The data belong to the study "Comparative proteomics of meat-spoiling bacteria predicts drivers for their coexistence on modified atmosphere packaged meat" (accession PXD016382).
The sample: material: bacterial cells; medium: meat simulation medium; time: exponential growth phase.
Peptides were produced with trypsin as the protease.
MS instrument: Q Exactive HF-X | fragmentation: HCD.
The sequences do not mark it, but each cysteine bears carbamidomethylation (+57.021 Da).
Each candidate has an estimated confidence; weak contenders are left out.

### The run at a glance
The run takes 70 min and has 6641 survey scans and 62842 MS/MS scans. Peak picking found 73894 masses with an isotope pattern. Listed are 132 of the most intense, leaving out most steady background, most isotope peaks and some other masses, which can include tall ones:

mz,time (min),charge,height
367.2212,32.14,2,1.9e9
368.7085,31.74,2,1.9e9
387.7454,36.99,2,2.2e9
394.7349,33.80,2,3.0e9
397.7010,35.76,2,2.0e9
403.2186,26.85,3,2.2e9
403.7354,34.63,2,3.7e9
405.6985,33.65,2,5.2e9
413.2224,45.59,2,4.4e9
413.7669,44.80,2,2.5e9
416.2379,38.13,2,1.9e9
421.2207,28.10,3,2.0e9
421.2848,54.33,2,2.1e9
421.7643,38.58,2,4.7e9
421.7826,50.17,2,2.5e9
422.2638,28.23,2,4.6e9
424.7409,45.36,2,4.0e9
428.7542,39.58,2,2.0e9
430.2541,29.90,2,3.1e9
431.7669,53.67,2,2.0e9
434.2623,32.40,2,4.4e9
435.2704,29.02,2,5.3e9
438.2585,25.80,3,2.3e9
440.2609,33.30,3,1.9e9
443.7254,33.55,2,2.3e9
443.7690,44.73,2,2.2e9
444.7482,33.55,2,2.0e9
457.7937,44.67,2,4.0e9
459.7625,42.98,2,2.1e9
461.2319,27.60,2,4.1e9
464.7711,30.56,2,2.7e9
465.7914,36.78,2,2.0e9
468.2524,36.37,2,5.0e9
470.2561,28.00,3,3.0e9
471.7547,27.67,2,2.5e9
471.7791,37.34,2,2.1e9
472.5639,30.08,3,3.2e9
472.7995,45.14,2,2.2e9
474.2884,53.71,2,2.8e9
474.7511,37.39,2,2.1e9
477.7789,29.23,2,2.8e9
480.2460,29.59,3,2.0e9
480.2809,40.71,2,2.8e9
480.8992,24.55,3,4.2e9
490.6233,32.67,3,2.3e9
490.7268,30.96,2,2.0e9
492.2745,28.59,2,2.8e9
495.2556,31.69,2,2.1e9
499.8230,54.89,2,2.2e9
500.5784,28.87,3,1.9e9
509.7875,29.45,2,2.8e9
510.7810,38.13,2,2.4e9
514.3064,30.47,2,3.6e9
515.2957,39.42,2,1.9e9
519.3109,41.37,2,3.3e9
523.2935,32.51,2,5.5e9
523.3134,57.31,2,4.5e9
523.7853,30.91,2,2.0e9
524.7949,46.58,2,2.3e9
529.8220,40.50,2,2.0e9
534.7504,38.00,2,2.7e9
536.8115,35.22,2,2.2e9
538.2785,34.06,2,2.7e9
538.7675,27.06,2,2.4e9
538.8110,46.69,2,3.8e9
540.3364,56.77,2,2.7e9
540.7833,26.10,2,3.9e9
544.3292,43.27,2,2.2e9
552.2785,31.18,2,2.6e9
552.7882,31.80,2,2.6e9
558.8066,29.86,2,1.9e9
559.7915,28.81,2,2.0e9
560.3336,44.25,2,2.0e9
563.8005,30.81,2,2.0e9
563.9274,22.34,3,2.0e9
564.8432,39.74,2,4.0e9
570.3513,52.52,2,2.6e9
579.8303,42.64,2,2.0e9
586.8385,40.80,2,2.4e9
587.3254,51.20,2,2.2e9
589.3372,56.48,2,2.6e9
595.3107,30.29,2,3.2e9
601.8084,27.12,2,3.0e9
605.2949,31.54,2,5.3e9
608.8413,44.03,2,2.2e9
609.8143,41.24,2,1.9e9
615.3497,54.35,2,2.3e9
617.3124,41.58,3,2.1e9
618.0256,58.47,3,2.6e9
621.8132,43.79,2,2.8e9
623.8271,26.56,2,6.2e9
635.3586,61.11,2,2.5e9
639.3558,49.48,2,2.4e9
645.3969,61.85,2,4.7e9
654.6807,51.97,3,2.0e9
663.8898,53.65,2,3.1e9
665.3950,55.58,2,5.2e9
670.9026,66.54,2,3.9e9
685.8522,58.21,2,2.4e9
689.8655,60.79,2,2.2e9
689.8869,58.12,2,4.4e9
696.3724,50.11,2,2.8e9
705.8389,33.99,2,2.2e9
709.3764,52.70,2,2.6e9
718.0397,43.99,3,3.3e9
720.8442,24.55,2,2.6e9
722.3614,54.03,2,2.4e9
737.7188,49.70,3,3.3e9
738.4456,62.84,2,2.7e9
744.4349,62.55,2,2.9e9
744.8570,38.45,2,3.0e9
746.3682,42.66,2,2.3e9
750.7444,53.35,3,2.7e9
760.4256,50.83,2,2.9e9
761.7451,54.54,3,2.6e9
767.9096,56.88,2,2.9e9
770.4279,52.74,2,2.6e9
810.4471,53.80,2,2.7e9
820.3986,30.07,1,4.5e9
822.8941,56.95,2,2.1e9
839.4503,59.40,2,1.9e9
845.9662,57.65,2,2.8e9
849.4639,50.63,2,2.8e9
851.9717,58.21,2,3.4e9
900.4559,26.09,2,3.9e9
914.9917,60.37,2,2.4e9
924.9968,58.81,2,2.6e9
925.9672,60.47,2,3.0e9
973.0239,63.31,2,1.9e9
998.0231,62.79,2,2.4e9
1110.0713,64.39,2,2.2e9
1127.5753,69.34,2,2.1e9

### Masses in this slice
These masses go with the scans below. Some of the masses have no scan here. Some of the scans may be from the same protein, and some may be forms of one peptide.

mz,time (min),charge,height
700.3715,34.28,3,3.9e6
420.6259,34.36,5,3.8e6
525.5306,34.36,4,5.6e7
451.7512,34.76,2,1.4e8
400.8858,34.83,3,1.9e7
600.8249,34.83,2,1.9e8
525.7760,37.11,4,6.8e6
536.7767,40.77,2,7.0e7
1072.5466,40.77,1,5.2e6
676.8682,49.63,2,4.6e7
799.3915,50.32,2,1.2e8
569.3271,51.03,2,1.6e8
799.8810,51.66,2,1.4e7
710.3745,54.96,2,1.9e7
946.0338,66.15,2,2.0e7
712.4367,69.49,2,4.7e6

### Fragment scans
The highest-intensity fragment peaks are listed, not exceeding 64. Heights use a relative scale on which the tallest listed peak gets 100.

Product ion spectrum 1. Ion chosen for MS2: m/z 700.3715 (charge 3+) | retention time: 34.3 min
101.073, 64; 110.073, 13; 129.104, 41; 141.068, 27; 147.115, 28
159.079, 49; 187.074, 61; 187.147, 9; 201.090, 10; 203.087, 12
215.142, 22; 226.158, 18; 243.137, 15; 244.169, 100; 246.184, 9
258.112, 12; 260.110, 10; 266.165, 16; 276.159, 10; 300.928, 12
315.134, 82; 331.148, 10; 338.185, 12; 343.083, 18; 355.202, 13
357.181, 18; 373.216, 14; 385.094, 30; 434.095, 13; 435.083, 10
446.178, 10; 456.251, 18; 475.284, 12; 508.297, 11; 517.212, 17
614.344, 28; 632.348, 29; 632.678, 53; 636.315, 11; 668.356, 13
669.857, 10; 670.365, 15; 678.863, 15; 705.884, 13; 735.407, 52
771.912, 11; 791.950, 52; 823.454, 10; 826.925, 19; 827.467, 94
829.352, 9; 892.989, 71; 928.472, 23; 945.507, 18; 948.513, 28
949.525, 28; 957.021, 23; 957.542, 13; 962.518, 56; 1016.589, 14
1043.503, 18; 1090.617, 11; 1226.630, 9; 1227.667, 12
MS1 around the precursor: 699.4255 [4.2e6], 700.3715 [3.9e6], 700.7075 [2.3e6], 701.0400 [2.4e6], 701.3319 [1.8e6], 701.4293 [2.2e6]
Peaks accounted for: imm(Q) at 101.073, imm(H) at 110.073, y1-H2O at 129.104, y1 at 147.115, a2 at 159.079, b2 at 187.074, int MA at 203.087, int LE-CO at 215.142, y2-H2O at 226.158, int LE at 243.137, y2 at 244.169, int EQ at 258.112, int QM at 260.110, int HK at 266.165, b3 at 315.134, int QMA at 331.148, y3-H2O at 355.202, y3 at 373.216, b4 at 446.178, int LEHK at 508.297, b5 at 517.212, y10(2+) at 614.344, y11-H2O(2+) at 669.857, y11(2+) at 678.863, y12(2+) at 735.407, y13(2+) at 791.950, y14(2+) at 827.467, y15(2+) at 892.989, b16(2+) at 928.472, y16-NH3(2+) at 948.513, y16(2+) at 957.021, y8 at 962.518, y9 at 1090.617, y10 at 1227.667
Proposed peptides:
- GEQMAILEHKPNHQLEPK: 99%

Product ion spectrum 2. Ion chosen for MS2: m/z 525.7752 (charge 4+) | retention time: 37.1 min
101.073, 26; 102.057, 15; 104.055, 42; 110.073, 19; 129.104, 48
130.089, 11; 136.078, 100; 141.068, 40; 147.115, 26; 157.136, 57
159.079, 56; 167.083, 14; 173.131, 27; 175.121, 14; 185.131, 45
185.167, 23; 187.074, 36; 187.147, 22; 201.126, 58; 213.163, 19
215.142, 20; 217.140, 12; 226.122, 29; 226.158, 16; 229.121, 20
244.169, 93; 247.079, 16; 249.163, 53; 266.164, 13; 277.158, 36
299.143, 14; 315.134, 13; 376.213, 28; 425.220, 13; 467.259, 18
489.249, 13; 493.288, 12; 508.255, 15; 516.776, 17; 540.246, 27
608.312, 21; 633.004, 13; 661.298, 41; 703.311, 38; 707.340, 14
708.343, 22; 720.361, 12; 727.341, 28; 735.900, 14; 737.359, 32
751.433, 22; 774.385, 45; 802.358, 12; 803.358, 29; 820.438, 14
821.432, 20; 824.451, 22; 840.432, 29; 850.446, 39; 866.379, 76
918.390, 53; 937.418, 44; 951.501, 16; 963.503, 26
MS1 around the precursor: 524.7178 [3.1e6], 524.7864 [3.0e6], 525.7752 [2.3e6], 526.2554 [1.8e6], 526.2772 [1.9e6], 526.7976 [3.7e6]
Compared with scan 1, the neutral mass is about 0.98 Da heavier. Recurring here: scan 1's b2, b3, y1 and y2. Moved by the same mass, divided by the ion's charge: scan 1's y8 to 963.503, y12(2+) to 735.900.
Peaks accounted for: imm(Q) at 101.073, imm(E) at 102.057, imm(M) at 104.055, imm(H) at 110.073, y1-H2O at 129.104, y1-NH3 at 130.089, y1 at 147.115, a2 at 159.079, b2 at 187.074, y2-H2O at 226.158, y2 at 244.169, b3 at 315.134, y6(2+) at 376.213, y12(2+) at 735.900, y8 at 963.503
Proposed peptides:
- GEQMAILEHKPN(+0.98)HQLEPK: 85%

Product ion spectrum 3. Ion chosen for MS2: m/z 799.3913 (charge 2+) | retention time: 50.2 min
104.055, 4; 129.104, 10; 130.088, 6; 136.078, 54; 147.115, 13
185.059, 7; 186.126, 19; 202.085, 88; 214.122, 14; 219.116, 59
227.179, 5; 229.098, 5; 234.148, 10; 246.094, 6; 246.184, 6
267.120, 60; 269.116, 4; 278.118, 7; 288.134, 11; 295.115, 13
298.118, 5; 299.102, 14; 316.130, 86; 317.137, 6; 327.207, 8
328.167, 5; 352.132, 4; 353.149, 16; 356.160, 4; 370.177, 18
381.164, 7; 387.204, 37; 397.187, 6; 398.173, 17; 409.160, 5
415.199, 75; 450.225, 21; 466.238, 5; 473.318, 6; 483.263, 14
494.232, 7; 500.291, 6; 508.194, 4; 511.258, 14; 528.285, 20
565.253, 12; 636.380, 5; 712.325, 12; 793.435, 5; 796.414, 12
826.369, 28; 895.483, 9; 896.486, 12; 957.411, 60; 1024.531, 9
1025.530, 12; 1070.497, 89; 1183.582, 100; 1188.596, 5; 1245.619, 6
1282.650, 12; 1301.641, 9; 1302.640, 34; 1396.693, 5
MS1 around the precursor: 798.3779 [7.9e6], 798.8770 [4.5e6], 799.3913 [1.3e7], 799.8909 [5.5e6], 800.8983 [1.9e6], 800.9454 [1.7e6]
Peaks accounted for: imm(M) at 104.055, y1-H2O at 129.104, y1-NH3 at 130.088, y1 at 147.115, b2-NH3 at 185.059, int NV-CO at 186.126, b2 at 202.085, int NV at 214.122, int II at 227.179, int NN at 229.098, y2 at 234.148, int MN at 246.094, a3 at 288.134, b3-H2O at 298.118, b3-NH3 at 299.102, b3 at 316.130, int NVI at 327.207, int NNV at 328.167, a4 at 387.204, b4-H2O at 397.187, b4-NH3 at 398.173, b4 at 415.199, y4 at 450.225, a5 at 500.291, int MNFD at 508.194, b5-NH3 at 511.258, b5 at 528.285, y5 at 565.253, y6 at 712.325, y7 at 826.369, y8 at 957.411, y9 at 1070.497, y10 at 1183.582, y11 at 1282.650, y12 at 1396.693
Proposed peptides:
- SNNVIIMNFDSESK: 99%
Likely also present: YMGGYEVCYNLVK, 2+, precursor 798.38. Ions: y2 at 246.184, b2 at 295.115, b4 at 409.160, y4 at 473.318, y5 at 636.380, y6 at 796.414, y7 at 895.483, y8 at 1024.531, y11 at 1301.641

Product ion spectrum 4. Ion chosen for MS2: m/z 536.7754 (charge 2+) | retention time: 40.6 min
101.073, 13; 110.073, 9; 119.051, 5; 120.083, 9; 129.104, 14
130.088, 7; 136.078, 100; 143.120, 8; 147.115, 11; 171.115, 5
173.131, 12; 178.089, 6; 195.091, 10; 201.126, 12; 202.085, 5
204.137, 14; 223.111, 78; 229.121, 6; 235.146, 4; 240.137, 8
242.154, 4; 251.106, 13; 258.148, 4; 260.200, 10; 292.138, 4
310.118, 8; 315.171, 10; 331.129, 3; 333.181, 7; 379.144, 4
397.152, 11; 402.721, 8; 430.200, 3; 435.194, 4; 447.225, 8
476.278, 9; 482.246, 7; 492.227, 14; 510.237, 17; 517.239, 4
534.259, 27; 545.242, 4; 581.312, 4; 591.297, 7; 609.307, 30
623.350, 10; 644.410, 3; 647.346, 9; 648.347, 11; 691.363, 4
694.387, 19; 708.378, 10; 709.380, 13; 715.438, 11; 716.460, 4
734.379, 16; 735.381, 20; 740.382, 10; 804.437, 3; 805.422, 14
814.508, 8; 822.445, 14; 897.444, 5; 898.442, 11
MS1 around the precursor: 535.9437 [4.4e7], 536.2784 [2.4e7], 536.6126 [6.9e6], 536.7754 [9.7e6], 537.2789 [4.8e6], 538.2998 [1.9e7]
Peaks accounted for: imm(Q) at 101.073, imm(F) at 120.083, y1-H2O at 129.104, y1-NH3 at 130.088, imm(Y) at 136.078, y1 at 147.115, a2 at 223.111, b2 at 251.106, y2 at 260.200, y7-H2O(2+) at 402.721, int AFSE at 435.194, y4 at 476.278, y5 at 623.350, y6 at 694.387, y7-H2O at 804.437, y7-NH3 at 805.422, y7 at 822.445
Proposed peptides:
- SYQAFSEIK: 99%
Likely also present: GHDSIVVYSISNEGK, 3+, precursor 535.61. Ions: b2 at 195.091, y2 at 204.137, b3 at 310.118, y3 at 333.181, b4 at 397.152, y4 at 447.225, b5 at 510.237, y5 at 534.259, b6 at 609.307, y6 at 647.346, b7 at 708.378, y7 at 734.379, y8 at 897.444

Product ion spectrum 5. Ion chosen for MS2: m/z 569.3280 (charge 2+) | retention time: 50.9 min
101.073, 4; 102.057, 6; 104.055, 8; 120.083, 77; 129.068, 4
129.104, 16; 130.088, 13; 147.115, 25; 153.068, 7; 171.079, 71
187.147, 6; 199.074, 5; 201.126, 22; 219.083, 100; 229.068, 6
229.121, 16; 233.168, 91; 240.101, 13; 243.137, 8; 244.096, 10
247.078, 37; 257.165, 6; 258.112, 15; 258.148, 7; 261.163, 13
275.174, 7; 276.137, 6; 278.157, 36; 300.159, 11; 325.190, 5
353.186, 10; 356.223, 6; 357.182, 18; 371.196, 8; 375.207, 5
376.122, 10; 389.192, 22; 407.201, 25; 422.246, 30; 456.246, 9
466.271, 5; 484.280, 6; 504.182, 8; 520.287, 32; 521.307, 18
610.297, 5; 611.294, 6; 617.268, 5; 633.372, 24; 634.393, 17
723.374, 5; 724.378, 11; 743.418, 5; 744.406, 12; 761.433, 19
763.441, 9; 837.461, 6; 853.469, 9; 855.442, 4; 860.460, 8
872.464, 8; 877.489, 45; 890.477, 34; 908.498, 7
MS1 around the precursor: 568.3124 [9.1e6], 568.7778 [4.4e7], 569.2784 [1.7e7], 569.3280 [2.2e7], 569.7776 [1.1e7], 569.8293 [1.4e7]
Peaks accounted for: imm(Q) at 101.073, imm(E) at 102.057, imm(F) at 120.083, y1-H2O at 129.104, y1-NH3 at 130.088, y1 at 147.115, a2 at 233.168, y2-H2O at 257.165, y2-NH3 at 258.148, b2 at 261.163, y2 at 275.174, int INE at 357.182, b3 at 375.207, y3 at 422.246, y6 at 763.441, y7-NH3 at 860.460, y7 at 877.489
Proposed peptides:
- FINELVFQK: 99%
Likely also present: DMEQIIEMK, 2+, precursor 568.78. Ions: b2 at 247.078, y2 at 278.157, b3 at 376.122, y3 at 407.201, b4 at 504.182, y4 at 520.287, b5 at 617.268, y5 at 633.372, y6 at 761.433, y7 at 890.477

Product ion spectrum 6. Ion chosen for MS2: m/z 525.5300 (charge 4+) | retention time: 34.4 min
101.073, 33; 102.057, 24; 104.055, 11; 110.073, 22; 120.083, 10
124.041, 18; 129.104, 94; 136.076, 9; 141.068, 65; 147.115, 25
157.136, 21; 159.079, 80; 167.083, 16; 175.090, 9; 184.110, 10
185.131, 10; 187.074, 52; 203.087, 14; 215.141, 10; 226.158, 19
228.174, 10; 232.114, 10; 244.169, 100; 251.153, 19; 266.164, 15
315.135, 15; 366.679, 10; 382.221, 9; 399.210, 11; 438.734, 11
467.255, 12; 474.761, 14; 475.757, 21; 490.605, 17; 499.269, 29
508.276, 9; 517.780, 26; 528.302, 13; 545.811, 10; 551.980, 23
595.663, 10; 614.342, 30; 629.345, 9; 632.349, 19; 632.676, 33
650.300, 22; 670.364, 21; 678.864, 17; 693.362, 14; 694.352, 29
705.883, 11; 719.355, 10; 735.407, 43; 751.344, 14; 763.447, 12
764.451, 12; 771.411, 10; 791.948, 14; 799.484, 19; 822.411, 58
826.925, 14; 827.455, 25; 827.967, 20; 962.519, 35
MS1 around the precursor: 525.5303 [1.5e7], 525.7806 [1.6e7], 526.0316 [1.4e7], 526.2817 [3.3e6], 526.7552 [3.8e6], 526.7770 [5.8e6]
The same neutral mass as scan 1, at another charge and at about the same time. The peaks in common include scan 1's b3, y1, y2, y8, y10(2+), y11(2+), y12(2+) and y13(2+).
Peaks accounted for: imm(Q) at 101.073, imm(E) at 102.057, imm(M) at 104.055, imm(H) at 110.073, y1-H2O at 129.104, y1 at 147.115, a2 at 159.079, b2 at 187.074, y2-H2O at 226.158, y2 at 244.169, b3 at 315.135, y12(3+) at 490.605, y13(3+) at 528.302, y9(2+) at 545.811, y14(3+) at 551.980, y15(3+) at 595.663, y10(2+) at 614.342, y11(2+) at 678.864, int PNHQLE at 719.355, y12(2+) at 735.407, y13(2+) at 791.948, y8 at 962.519
Proposed peptides:
- GEQMAILEHKPNHQLEPK: 99%

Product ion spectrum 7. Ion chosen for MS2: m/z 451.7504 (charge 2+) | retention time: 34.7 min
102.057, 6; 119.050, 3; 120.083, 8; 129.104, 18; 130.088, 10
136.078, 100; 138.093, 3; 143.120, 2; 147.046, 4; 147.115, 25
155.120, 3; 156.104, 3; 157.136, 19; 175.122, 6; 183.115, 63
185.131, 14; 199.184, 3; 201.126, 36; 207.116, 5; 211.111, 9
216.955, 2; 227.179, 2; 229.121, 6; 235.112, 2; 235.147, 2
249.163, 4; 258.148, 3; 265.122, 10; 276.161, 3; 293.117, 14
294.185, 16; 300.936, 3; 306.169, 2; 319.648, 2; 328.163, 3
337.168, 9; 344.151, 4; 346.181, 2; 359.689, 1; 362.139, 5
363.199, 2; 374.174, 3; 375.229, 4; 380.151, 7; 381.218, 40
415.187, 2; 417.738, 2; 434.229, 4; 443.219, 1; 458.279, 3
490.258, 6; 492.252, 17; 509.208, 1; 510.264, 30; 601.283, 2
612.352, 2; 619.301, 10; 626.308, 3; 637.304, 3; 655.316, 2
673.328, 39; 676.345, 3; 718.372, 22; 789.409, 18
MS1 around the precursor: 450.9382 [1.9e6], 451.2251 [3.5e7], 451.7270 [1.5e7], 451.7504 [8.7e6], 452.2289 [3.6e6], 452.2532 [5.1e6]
Peaks accounted for: imm(E) at 102.057, y1-H2O at 129.104, y1-NH3 at 130.088, y1 at 147.115, a2 at 157.136, b2 at 185.131, y2-H2O at 258.148, y2 at 276.161, int VED at 344.151, y6(2+) at 359.689, y3 at 375.229, int AVED at 415.187, int VEDV at 443.219, y4 at 490.258, b5-H2O at 510.264, y5 at 619.301, y6 at 718.372, y7 at 789.409
Proposed peptides:
- LAVEDVEK: 98%

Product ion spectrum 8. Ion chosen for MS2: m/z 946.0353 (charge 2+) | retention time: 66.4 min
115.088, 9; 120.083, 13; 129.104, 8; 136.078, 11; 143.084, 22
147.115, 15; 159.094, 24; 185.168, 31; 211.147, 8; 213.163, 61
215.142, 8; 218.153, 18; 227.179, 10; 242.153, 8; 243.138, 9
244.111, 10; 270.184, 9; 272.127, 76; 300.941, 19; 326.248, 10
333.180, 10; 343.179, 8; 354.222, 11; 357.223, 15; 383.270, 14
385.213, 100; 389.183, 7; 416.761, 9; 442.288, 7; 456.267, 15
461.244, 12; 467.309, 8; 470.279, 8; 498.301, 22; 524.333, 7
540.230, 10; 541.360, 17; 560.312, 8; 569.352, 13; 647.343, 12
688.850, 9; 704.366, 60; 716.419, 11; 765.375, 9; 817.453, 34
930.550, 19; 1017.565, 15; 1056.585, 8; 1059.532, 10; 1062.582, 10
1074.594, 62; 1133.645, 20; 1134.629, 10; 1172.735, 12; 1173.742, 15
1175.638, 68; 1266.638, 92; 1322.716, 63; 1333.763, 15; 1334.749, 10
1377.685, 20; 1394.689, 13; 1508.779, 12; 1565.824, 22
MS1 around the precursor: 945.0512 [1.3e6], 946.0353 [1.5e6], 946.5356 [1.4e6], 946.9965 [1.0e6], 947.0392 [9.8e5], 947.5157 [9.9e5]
Peaks accounted for: imm(F) at 120.083, y1-H2O at 129.104, y1 at 147.115, imm(W) at 159.094, a2 at 185.168, b2 at 213.163, y2 at 218.153, int LL at 227.179, int GW at 244.111, b3 at 326.248, y3 at 333.180, b4 at 383.270, y4 at 461.244, int LLGW at 470.279, a5 at 541.360, y5 at 560.312, b5 at 569.352, y6 at 647.343, y7 at 704.366, b6 at 716.419, y8 at 817.453, y9 at 930.550, y10 at 1017.565, b10-H2O at 1056.585, y12 at 1175.638, y13 at 1322.716, y14 at 1508.779, y15 at 1565.824
Proposed peptides:
- VLLGWFTGSLIGSVQDAK: 99%

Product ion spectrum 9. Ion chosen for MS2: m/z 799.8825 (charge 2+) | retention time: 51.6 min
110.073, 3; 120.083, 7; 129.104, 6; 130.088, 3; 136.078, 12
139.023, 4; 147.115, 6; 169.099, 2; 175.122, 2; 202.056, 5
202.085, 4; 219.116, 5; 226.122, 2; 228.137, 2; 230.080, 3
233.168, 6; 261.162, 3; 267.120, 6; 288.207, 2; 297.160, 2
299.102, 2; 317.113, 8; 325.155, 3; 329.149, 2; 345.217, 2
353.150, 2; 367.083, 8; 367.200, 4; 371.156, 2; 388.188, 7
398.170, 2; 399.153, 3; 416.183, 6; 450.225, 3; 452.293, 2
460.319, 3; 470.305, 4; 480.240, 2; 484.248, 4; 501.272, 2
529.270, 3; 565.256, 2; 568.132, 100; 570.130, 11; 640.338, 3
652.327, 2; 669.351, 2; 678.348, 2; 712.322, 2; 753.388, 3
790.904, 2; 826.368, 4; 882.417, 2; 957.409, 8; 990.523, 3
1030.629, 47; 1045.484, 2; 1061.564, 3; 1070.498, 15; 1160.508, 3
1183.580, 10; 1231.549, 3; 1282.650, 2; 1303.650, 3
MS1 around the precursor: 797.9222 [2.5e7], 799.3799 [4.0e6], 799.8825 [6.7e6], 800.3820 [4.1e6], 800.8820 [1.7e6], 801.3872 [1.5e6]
Relative to scan 3, the neutral mass is about 0.98 Da heavier. Recurring here: that scan's y4, y5, y6, y7, y8, y9, y10 and y11. Moved by the same mass: scan 3's b3 to 317.113, b4 to 416.183, b5 to 529.270.
Peaks accounted for: imm(F) at 120.083, y1-H2O at 129.104, y1-NH3 at 130.088, y1 at 147.115, b2 at 202.085, b3-H2O at 299.102, b3 at 317.113, int NN(+0.98)V at 329.149, a4 at 388.188, b4-H2O at 398.170, b4-NH3 at 399.153, b4 at 416.183, y4 at 450.225, a5 at 501.272, b5 at 529.270, y5 at 565.256, y6 at 712.322, y7 at 826.368, y8 at 957.409, y9 at 1070.498, y10 at 1183.580, y11 at 1282.650
Proposed peptides:
- SNN(+0.98)VIIMNFDSESK: 80%
- SN(+0.98)NVIIMNFDSESK: 20%
The peaks do not settle the modification site.

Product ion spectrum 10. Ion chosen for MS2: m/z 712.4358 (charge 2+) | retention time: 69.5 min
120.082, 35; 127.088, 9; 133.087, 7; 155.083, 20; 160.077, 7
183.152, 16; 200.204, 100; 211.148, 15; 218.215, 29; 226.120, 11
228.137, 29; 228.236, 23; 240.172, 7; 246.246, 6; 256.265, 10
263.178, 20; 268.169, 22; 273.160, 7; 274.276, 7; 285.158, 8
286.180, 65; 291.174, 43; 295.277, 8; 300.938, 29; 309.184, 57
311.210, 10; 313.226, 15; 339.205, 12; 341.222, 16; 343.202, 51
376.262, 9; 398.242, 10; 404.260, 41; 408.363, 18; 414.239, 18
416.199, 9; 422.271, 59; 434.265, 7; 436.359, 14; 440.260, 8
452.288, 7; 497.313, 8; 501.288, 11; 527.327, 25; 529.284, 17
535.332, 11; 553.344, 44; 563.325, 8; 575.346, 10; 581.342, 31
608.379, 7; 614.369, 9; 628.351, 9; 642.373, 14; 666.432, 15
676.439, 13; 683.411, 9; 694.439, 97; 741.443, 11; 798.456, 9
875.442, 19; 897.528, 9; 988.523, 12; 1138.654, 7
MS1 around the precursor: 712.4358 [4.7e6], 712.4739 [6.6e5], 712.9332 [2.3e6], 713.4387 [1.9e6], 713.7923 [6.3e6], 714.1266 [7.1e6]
Peaks accounted for: int AGP at 226.120, b3 at 228.137, y3-H2O at 268.169, y3 at 286.180, a4 at 313.226, int LAGP at 339.205, b4 at 341.222, y4 at 343.202, b5 at 398.242, y5 at 414.239, a6 at 501.288, y6 at 527.327, b6 at 529.284, b7 at 642.373, y8 at 683.411, b8 at 741.443, b9 at 798.456, b10 at 897.528, b13 at 1138.654
Proposed peptides:
- GGLIGMLVGVLAGPLG: 90%

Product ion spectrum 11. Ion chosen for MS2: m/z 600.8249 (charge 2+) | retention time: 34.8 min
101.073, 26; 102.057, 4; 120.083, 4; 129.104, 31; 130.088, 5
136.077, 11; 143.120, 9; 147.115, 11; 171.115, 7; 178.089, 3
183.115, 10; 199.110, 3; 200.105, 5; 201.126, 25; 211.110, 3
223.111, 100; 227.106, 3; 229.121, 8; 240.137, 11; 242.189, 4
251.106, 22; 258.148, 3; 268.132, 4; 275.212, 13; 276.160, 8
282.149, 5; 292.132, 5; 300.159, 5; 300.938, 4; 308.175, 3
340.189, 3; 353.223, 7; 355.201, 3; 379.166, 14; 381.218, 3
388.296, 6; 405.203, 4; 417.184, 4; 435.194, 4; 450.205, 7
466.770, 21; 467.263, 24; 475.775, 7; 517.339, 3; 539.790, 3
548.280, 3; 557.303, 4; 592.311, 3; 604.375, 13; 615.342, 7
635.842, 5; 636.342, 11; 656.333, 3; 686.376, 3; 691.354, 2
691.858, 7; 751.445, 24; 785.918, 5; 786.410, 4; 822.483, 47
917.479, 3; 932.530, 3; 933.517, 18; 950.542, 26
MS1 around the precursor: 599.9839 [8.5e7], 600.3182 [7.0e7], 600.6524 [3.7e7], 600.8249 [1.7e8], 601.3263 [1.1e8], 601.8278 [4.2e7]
Compared with scan 4, this peptide measures about 128.10 Da heavier. Shared peaks include that scan's b2 and y1. Shifted by that mass: that scan's y2 to 388.296 (y3 here), y4 to 604.375 (y5 here), y5 to 751.445 (y6 here), y6 to 822.483 (y7 here), y7 to 950.542 (y8 here).
Peaks accounted for: imm(Q) at 101.073, imm(E) at 102.057, imm(F) at 120.083, y1-H2O at 129.104, y1-NH3 at 130.088, imm(Y) at 136.077, y1 at 147.115, int QA at 200.105, a2 at 223.111, int IK at 242.189, b2 at 251.106, y2 at 275.212, int YQ at 292.132, b3 at 379.166, y3 at 388.296, int AFSE at 435.194, b4 at 450.205, y8-H2O(2+) at 466.770, y8-NH3(2+) at 467.263, y8(2+) at 475.775, y4 at 517.339, y9(2+) at 557.303, precursor-NH3(2+) at 592.311, y5 at 604.375, y6 at 751.445, y7 at 822.483, y8-H2O at 932.530, y8-NH3 at 933.517, y8 at 950.542
Proposed peptides:
- SYQAFSEIKK: 99%
Likely also present: EVAVEPEKTEAPIEKE, 3+, precursor 599.98. Ions: b2 at 229.121, y2 at 276.160, b3 at 300.159, y3 at 405.203, y5 at 615.342, y6 at 686.376

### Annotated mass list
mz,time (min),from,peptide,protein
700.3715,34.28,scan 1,GEQMAILEHKPNHQLEPK,DUF1269 domain-containing protein (A0AAW9K2E5)
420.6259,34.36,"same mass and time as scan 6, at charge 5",GEQMAILEHKPNHQLEPK,DUF1269 domain-containing protein (A0AAW9K2E5)
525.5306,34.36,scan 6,GEQMAILEHKPNHQLEPK,DUF1269 domain-containing protein (A0AAW9K2E5)
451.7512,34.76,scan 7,LAVEDVEK,DUF1269 domain-containing protein (A0AAW9K2E5)
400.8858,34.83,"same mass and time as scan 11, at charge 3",SYQAFSEIKK,DUF1269 domain-containing protein (A0AAW9K2E5)
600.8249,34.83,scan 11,SYQAFSEIKK,DUF1269 domain-containing protein (A0AAW9K2E5)
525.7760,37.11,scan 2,GEQMAILEHKPN(+0.98)HQLEPK,DUF1269 domain-containing protein (A0AAW9K2E5)
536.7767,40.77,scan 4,SYQAFSEIK,DUF1269 domain-containing protein (A0AAW9K2E5)
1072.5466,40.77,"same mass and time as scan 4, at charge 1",SYQAFSEIK,DUF1269 domain-containing protein (A0AAW9K2E5)
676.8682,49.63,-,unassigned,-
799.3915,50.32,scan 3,SNNVIIMNFDSESK,DUF1269 domain-containing protein (A0AAW9K2E5)
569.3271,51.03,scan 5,FINELVFQK,DUF1269 domain-containing protein (A0AAW9K2E5)
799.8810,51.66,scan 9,SNN(+0.98)VIIMNFDSESK (site uncertain),DUF1269 domain-containing protein (A0AAW9K2E5)
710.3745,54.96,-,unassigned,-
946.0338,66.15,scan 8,VLLGWFTGSLIGSVQDAK,DUF1269 domain-containing protein (A0AAW9K2E5)
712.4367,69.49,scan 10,GGLIGMLVGVLAGPLG,DUF1269 domain-containing protein (A0AAW9K2E5)

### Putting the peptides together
- Scans 1, 2, 3, 4, 5, 6, 7, 8, 9, 10 and 11: 8 peptides of DUF1269 domain-containing protein (RAK27_15400, A0AAW9K2E5). These scans cover residues 2-25, 34-51, 65-98, 132-140 and 148-155 of its 179 residues.